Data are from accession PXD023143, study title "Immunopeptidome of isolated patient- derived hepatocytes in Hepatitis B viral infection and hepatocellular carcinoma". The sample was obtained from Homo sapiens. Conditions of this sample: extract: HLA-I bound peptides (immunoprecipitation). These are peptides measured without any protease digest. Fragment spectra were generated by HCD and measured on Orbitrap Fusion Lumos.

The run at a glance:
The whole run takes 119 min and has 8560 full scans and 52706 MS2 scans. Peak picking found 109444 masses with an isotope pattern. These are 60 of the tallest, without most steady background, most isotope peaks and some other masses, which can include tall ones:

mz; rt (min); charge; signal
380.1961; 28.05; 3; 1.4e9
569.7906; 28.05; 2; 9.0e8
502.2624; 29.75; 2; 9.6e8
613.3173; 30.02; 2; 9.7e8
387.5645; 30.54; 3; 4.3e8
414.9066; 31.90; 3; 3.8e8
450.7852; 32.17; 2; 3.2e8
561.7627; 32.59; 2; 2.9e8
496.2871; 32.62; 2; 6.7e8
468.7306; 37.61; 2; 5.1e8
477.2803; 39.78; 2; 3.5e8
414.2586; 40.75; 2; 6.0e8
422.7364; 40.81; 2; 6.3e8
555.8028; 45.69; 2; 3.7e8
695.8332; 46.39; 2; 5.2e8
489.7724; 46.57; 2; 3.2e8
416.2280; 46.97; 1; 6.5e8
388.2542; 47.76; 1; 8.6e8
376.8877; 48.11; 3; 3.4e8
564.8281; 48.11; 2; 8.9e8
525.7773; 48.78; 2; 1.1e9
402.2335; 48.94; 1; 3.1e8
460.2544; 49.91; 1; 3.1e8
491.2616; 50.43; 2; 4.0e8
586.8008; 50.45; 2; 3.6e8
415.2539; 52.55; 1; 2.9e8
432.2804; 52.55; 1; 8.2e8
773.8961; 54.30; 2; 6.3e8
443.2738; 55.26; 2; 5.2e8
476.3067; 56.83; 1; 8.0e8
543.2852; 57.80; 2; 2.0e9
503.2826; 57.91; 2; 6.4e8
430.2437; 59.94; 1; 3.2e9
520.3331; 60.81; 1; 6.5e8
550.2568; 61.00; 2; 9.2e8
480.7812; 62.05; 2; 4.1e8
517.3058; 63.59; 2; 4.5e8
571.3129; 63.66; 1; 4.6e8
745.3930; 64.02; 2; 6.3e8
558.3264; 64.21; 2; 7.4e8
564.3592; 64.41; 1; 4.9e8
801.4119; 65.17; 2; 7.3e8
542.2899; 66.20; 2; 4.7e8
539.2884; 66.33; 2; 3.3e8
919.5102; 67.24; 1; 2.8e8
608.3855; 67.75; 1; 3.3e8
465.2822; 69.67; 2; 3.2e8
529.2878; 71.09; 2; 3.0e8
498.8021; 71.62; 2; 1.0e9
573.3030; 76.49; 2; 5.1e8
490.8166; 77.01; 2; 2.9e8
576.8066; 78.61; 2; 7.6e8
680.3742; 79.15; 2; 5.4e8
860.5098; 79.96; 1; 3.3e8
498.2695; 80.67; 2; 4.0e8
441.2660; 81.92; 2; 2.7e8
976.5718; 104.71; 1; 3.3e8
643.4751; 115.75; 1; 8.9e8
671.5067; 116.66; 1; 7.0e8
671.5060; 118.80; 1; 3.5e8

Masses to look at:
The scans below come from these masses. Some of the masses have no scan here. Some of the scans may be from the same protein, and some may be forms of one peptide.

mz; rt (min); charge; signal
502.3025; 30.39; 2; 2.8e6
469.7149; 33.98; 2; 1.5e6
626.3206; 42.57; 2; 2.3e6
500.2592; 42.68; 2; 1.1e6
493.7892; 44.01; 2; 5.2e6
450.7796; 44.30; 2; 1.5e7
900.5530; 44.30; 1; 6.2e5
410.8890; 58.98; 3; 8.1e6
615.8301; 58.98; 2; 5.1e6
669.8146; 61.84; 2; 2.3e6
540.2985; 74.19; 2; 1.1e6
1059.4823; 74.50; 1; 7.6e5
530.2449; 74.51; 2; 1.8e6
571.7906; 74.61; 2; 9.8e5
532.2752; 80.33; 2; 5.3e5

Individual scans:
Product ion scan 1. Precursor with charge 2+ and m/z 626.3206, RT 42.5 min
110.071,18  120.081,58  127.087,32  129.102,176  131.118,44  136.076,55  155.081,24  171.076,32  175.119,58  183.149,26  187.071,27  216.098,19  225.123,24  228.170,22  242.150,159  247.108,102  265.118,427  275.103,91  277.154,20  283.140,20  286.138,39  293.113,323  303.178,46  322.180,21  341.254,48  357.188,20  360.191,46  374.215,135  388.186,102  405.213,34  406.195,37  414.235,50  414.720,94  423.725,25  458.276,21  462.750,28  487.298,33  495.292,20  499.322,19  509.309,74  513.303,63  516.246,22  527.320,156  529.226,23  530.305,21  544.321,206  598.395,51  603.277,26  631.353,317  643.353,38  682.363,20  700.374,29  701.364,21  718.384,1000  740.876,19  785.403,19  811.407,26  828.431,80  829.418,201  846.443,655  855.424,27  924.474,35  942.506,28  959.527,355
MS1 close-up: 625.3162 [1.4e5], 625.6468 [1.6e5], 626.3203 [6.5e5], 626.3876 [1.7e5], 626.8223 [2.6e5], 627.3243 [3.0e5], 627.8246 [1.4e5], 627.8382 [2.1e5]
Putative peptide: EYLQSSGLAQR (confident)
Fragment ions: 136.076 immonium Y | 175.119 y1+ | 216.098 QS internal | 242.150 LQ internal | 265.118 a2+ | 275.103 b2-H2O+ | 277.154 YL internal | 293.113 b2+ | 303.178 y2+ | 357.188 y3-NH3+ | 374.215 y3+ | 388.186 b3-H2O+ | 405.213 YLQ internal | 406.195 b3+ | 414.720 y8-H2O++ | 423.725 y8++ | 487.298 y4+ | 516.246 b4-H2O+ | 544.321 y5+ | 603.277 b5-H2O+ | 631.353 y6+ | 700.374 y7-H2O+ | 701.364 y7-NH3+ | 718.384 y7+ | 828.431 y8-H2O+ | 829.418 y8-NH3+ | 846.443 y8+ | 942.506 y9-NH3+ | 959.527 y9+

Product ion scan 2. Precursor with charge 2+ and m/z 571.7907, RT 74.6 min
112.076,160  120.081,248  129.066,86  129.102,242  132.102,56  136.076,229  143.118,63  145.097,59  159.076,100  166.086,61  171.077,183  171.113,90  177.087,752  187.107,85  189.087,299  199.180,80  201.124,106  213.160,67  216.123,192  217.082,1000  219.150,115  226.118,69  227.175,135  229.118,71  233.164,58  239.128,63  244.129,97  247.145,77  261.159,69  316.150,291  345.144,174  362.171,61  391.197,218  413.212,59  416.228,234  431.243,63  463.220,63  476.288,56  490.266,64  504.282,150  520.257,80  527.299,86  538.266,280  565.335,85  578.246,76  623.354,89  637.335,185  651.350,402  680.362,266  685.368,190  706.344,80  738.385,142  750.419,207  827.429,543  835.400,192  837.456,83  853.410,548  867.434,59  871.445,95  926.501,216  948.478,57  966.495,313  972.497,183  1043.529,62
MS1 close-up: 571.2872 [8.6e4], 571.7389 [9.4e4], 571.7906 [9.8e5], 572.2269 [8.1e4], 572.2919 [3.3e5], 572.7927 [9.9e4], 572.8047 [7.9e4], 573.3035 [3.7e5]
Putative peptide: TDVFDKFISA (confident)
Fragment ions: 120.081 immonium F | 159.076 y2-H2O+ | 177.087 y2+ | 189.087 a2+ | 201.124 IS internal | 217.082 b2+ | 219.150 VF-CO internal | 233.164 FI-CO internal | 244.129 DK internal | 247.145 VF internal | 261.159 FI internal | 316.150 b3+ | 362.171 DVF internal | 391.197 FDK internal | 463.220 b4+ | 476.288 KFIS internal | 490.266 VFDK internal | 504.282 DKFI internal | 538.266 FDKF internal | 565.335 y5+ | 578.246 b5+ | 680.362 y6+ | 706.344 b6+ | 827.429 y7+ | 835.400 b7-H2O+ | 853.410 b7+ | 926.501 y8+ | 948.478 b8-H2O+ | 966.495 b8+

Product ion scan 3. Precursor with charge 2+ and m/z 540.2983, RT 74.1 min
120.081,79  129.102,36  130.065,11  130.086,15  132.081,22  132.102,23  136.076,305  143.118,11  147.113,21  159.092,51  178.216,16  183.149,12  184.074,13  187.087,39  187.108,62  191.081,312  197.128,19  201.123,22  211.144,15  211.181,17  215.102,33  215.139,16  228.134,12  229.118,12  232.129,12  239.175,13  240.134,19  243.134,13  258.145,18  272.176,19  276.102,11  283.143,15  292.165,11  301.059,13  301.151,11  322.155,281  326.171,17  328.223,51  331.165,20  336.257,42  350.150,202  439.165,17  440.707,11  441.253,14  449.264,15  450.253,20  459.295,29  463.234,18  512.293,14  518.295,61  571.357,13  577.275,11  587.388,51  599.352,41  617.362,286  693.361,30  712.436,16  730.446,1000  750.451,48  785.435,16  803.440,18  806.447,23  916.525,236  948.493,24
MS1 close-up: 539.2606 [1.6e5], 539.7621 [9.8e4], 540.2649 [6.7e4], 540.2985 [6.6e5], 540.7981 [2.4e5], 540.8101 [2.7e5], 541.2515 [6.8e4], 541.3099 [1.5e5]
Putative peptide: YWLVRTEL (confident)
Fragment ions: 132.102 y1+ | 136.076 immonium Y | 159.092 immonium W | 243.134 y2-H2O+ | 322.155 a2+ | 350.150 b2+ | 450.253 y7-NH3++ | 463.234 b3+ | 518.295 y4+ | 599.352 y5-H2O+ | 617.362 y5+ | 712.436 y6-H2O+ | 730.446 y6+ | 916.525 y7+ | 948.493 b7+

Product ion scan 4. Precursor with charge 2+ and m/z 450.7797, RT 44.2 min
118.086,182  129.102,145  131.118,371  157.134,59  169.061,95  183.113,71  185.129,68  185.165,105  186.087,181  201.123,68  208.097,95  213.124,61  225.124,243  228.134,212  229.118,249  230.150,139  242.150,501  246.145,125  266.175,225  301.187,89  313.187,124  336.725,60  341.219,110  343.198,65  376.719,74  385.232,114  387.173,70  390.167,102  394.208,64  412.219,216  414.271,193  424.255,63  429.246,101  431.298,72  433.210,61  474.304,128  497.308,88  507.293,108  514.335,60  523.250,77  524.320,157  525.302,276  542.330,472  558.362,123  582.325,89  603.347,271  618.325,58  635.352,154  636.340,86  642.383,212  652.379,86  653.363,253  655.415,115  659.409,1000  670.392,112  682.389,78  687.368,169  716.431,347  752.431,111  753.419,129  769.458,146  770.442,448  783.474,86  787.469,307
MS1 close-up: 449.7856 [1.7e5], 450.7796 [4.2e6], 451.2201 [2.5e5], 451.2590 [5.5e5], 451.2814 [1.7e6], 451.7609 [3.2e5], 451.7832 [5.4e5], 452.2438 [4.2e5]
Putative peptide: IQTKALQV (confident)
Fragment ions: 118.086 y1+ | 157.134 AL-CO internal | 185.129 AL internal | 225.124 b2-NH3+ | 228.134 y2-H2O+ | 229.118 y2-NH3+ | 230.150 TK internal | 242.150 b2+ | 246.145 y2+ | 301.187 TKA internal | 313.187 ALQ internal | 341.219 y3-H2O+ | 343.198 b3+ | 385.232 y7-H2O++ | 414.271 TKAL internal | 429.246 QTKA internal | 514.335 a5+ | 524.320 b5-H2O+ | 525.302 b5-NH3+ | 542.330 b5+ | 558.362 y5+ | 642.383 y6-NH3+ | 655.415 b6+ | 659.409 y6+ | 769.458 y7-H2O+ | 770.442 y7-NH3+ | 783.474 b7+ | 787.469 y7+

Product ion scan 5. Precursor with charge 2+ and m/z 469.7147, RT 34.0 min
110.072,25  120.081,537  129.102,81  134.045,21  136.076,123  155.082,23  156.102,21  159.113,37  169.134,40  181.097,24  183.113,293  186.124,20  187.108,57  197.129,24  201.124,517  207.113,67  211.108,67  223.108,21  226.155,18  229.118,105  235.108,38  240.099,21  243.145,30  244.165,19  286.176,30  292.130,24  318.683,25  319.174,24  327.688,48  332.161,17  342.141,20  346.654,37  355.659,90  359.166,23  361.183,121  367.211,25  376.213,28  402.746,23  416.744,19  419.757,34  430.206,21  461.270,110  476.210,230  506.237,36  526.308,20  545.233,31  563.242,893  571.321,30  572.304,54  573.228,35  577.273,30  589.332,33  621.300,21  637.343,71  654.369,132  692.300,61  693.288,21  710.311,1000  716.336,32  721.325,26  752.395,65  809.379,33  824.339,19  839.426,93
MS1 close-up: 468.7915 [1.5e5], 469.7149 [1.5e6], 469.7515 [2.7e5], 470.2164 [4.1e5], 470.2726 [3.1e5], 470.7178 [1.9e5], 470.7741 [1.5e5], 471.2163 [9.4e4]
Putative peptide: EVFSDRAD (confident)
Fragment ions: 120.081 immonium F | 134.045 y1+ | 201.124 a2+ | 207.113 FS-CO internal | 211.108 b2-H2O+ | 229.118 b2+ | 235.108 FS internal | 346.654 y6-H2O++ | 355.659 y6++ | 359.166 b6-NH3++ | 361.183 y3+ | 430.206 SDRA internal | 476.210 y4+ | 506.237 FSDR internal | 545.233 y5-H2O+ | 563.242 y5+ | 692.300 y6-H2O+ | 693.288 y6-NH3+ | 710.311 y6+ | 716.336 b6-H2O+ | 809.379 y7+

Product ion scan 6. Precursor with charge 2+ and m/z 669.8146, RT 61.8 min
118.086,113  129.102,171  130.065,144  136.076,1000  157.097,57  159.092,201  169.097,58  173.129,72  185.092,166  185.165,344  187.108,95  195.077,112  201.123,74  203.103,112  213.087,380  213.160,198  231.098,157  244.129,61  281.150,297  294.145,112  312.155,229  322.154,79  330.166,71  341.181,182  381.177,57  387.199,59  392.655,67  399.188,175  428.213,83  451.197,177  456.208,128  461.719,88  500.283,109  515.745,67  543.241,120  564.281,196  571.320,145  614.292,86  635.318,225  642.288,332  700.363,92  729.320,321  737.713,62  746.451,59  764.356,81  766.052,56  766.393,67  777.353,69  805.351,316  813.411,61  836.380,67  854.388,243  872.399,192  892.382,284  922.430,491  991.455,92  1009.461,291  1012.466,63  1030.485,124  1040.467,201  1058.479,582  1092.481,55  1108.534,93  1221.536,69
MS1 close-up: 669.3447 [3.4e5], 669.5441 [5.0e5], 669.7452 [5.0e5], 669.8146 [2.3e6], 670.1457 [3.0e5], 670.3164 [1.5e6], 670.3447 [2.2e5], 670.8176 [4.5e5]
Putative peptide: ETVSPDKDWYV (confident)
Fragment ions: 118.086 y1+ | 136.076 immonium Y | 157.097 SP-CO internal | 159.092 immonium W | 169.097 VS-H2O internal | 173.129 TV-CO internal | 185.092 SP internal | 187.108 VS internal | 201.123 TV internal | 203.103 a2+ | 213.087 b2-H2O+ | 231.098 b2+ | 244.129 DK internal | 281.150 y2+ | 312.155 b3-H2O+ | 330.166 b3+ | 341.181 PDK internal | 399.188 b4-H2O+ | 428.213 SPDK internal | 456.208 PDKD internal | 461.719 y7++ | 642.288 PDKDW internal | 805.351 PDKDWY internal | 854.388 b8-H2O+ | 872.399 b8+ | 922.430 y7+ | 991.455 y8-H2O+ | 1009.461 y8+ | 1030.485 a9+ | 1040.467 b9-H2O+ | 1058.479 b9+ | 1108.534 y9+ | 1221.536 b10+

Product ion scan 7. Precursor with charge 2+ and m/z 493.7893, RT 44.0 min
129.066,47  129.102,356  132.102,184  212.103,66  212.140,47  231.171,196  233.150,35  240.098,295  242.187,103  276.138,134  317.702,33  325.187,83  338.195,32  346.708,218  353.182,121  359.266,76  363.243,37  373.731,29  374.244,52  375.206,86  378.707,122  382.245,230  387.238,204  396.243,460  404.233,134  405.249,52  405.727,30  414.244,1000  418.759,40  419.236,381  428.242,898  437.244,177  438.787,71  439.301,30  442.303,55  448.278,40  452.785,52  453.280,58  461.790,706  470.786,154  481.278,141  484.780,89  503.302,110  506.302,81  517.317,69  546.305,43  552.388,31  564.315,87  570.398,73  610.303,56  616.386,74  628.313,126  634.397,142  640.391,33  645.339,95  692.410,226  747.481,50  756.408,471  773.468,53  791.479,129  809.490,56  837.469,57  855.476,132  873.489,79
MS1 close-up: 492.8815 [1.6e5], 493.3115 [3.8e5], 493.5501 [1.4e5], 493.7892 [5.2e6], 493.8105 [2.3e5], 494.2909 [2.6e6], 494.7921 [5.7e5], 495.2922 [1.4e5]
Putative peptide: (pyro)-QQLKM(ox)KVI (confident)
Fragment ions: 132.102 y1+ | 212.103 a2+ | 231.171 y2+ | 240.098 b2+ | 242.187 LK internal | 276.138 KM(ox) internal | 317.702 y5++ | 325.187 a3+ | 353.182 b3+ | 359.266 y3+ | 374.244 y6++ | 375.206 M(ox)KV internal | 378.707 b6++ | 404.233 KM(ox)K internal | 419.236 b7-H2O++ | 428.242 b7++ | 442.303 y4-CH4SO+ | 453.280 a4+ | 461.790 prec-CH4SO++ | 481.278 b4+ | 484.780 prec-H2O++ | 503.302 KM(ox)KV internal | 506.302 y4+ | 517.317 LKM(ox)K internal | 564.315 b5-CH4SO+ | 570.398 y5-CH4SO+ | 610.303 b5-H2O+ | 628.313 b5+ | 634.397 y5+ | 692.410 b6-CH4SO+ | 747.481 y6+ | 756.408 b6+ | 791.479 b7-CH4SO+ | 837.469 b7-H2O+ | 855.476 b7+

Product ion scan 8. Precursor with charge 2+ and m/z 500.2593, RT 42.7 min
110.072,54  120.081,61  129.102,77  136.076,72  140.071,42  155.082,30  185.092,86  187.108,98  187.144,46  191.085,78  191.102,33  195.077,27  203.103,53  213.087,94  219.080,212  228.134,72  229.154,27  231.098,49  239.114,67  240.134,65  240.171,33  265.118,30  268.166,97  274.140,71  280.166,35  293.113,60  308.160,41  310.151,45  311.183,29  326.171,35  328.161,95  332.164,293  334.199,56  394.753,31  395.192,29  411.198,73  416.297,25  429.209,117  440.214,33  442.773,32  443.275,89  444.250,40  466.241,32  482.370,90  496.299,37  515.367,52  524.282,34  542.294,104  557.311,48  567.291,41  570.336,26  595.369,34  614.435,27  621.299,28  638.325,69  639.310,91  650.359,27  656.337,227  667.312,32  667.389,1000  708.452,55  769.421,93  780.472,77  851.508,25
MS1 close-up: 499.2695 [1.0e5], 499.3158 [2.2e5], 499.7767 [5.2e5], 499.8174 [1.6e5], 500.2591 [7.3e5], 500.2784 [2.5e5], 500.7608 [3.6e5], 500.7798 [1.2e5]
Putative peptide: ETINLTHTA (confident)
Fragment ions: 110.072 immonium H | 191.102 y2+ | 203.103 a2+ | 213.087 b2-H2O+ | 231.098 b2+ | 310.151 y3-H2O+ | 326.171 b3-H2O+ | 328.161 y3+ | 411.198 y4-H2O+ | 429.209 y4+ | 440.214 b4-H2O+ | 466.241 NLTH internal | 524.282 y5-H2O+ | 542.294 y5+ | 638.325 y6-H2O+ | 639.310 y6-NH3+ | 656.337 y6+ | 769.421 y7+

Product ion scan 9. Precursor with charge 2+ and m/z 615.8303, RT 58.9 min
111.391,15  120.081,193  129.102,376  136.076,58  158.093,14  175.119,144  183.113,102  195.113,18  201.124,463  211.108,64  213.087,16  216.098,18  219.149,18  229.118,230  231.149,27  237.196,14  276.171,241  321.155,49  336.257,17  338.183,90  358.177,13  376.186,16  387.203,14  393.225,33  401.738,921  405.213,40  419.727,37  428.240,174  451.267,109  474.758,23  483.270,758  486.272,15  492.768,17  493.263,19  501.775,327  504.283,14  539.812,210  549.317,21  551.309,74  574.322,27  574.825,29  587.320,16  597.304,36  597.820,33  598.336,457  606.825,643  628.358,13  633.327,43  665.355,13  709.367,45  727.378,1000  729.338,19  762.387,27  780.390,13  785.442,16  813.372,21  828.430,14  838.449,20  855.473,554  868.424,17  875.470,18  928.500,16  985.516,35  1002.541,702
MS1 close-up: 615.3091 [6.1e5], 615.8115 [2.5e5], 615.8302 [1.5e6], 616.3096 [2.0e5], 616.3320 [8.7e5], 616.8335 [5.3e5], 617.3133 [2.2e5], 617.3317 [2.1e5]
Putative peptide: EVFKEFIYR (confident)
Fragment ions: 120.081 immonium F | 136.076 immonium Y | 158.093 y1-NH3+ | 175.119 y1+ | 201.124 a2+ | 211.108 b2-H2O+ | 229.118 b2+ | 276.171 FK internal | 321.155 y2-NH3+ | 338.183 y2+ | 358.177 b3-H2O+ | 376.186 b3+ | 387.203 FKE-H2O internal | 405.213 FKE internal | 419.727 y6-NH3++ | 428.240 y6++ | 451.267 y3+ | 486.272 b4-H2O+ | 492.768 y7-H2O++ | 493.263 y7-NH3++ | 501.775 y7++ | 504.283 b4+ | 551.309 y8++ | 598.336 y4+ | 606.825 prec-H2O++ | 633.327 b5+ | 709.367 y5-H2O+ | 727.378 y5+ | 762.387 b6-H2O+ | 780.390 b6+ | 838.449 y6-NH3+ | 855.473 y6+ | 875.470 b7-H2O+ | 985.516 y7-NH3+ | 1002.541 y7+

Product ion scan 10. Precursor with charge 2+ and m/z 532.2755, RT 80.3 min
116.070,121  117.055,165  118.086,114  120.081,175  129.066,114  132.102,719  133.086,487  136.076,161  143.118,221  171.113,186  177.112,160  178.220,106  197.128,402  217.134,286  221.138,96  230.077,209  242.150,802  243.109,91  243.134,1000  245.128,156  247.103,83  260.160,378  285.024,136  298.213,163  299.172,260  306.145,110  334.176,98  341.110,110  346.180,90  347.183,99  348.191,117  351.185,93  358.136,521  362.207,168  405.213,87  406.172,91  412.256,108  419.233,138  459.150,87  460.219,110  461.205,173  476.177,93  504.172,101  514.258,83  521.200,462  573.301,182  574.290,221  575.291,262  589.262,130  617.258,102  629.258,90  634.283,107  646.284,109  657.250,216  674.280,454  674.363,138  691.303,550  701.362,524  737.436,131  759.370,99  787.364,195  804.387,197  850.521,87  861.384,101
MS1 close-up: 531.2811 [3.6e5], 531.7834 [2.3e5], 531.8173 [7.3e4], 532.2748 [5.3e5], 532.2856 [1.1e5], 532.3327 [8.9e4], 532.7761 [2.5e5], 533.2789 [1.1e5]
Putative peptide: DNQYLGLQI (confident)
Fragment ions: 132.102 y1+ | 136.076 immonium Y | 230.077 b2+ | 242.150 y2-H2O+ | 243.134 y2-NH3+ | 260.160 y2+ | 299.172 GLQ internal | 334.176 YLG internal | 341.110 b3-NH3+ | 358.136 b3+ | 405.213 QYL internal | 406.172 NQY internal | 412.256 y4-H2O+ | 504.172 b4-NH3+ | 521.200 b4+ | 617.258 b5-NH3+ | 634.283 b5+ | 674.280 b6-NH3+ | 691.303 b6+ | 787.364 b7-NH3+ | 804.387 b7+

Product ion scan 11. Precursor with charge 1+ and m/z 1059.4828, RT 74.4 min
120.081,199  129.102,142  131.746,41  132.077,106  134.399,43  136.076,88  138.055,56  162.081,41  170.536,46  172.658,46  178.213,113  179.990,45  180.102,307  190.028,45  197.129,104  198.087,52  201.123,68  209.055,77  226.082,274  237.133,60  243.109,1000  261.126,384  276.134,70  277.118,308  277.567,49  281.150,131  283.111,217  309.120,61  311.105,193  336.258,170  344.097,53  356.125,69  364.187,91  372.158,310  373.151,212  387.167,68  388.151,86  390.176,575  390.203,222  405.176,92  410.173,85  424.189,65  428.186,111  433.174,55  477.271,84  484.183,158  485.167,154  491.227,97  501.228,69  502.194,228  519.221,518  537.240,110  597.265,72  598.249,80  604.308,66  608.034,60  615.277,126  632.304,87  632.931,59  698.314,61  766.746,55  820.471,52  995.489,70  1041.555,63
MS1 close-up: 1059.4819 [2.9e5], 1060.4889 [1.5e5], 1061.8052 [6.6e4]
Putative peptide: NQFELM(ox)YV (fairly confident)
Fragment ions: 120.081 immonium F | 136.076 immonium Y | 243.109 b2+ | 281.150 y2+ | 364.187 y3-CH4SO+ | 387.167 QFE-H2O internal | 390.176 b3+ | 390.203 FEL internal | 405.176 QFE internal | 410.173 y3-H2O+ | 424.189 LM(ox)Y internal | 428.186 y3+ | 477.271 y4-CH4SO+ | 491.227 a4+ | 502.194 b4-NH3+ | 519.221 b4+ | 537.240 FELM(ox) internal | 604.308 a5+ | 615.277 b5-NH3+ | 632.304 b5+ | 995.489 prec-CH4SO+

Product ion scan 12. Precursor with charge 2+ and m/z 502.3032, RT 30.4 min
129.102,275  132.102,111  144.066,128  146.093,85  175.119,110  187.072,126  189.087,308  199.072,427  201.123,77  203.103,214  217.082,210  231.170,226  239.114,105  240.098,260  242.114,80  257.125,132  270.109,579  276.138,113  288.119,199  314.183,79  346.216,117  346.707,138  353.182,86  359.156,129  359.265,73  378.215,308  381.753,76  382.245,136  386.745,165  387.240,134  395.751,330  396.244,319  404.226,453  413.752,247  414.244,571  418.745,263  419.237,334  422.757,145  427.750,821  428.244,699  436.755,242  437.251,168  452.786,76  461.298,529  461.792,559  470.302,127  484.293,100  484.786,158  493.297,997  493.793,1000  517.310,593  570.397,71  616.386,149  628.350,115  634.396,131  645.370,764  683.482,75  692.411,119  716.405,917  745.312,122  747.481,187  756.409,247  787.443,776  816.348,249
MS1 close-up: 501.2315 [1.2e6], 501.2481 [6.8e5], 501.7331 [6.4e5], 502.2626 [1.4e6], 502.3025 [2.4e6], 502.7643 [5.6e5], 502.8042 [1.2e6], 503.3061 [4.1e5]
Compared with scan 7, this peptide measures about 17.03 Da heavier. The peaks in common include that scan's y1+, y2+, y3+, y5+ and y6+. Shifted by that mass, divided by the ion's charge: scan 7's b2+ to 257.125, b7++ to 436.755.
Putative peptide: QQLKM(ox)KVI (confident)
Fragment ions: 132.102 y1+ | 231.170 y2+ | 239.114 b2-H2O+ | 240.098 b2-NH3+ | 257.125 b2+ | 353.182 b3-NH3+ | 359.265 y3+ | 378.215 b6-H2O++ | 427.750 b7-H2O++ | 428.244 b7-NH3++ | 436.755 b7++ | 470.302 prec-CH4SO++ | 493.297 prec-H2O++ | 493.793 prec-NH3++ | 570.397 y5-CH4SO+ | 634.396 y5+ | 683.482 y6-CH4SO+ | 747.481 y6+ | 756.409 b6-NH3+

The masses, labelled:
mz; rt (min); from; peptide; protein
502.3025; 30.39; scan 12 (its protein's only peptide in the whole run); QQLKM(ox)KVI; REX1BD (rests on one peptide)
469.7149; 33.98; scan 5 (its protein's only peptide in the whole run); EVFSDRAD; SERPINA1 of Bos taurus, a contaminant (rests on one peptide)
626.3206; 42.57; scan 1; EYLQSSGLAQR; HTT
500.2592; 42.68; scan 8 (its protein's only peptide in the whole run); ETINLTHTA; ERMARD (rests on one peptide)
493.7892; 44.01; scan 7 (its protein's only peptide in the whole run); (pyro)-QQLKM(ox)KVI; REX1BD (rests on one peptide)
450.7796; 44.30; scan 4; IQTKALQV; AP2A1
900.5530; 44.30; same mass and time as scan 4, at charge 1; IQTKALQV; AP2A1
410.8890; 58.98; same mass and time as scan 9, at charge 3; EVFKEFIYR; HTT
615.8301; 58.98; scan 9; EVFKEFIYR; HTT
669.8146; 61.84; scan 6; ETVSPDKDWYV; HTT
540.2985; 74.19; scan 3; YWLVRTEL; HTT
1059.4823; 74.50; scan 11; NQFELM(ox)YV; HTT
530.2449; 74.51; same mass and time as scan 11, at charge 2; NQFELM(ox)YV; HTT
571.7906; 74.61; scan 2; TDVFDKFISA; HSPA12A
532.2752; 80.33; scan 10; DNQYLGLQI; HTT

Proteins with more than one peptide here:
- Scans 1, 3, 6, 9, 10 and 11: 6 peptides of Huntingtin (HTT, P42858). These scans cover residues 587-595, 861-868, 2041-2051, 2091-2101, 2444-2452 and 2715-2722 of its 3142 residues.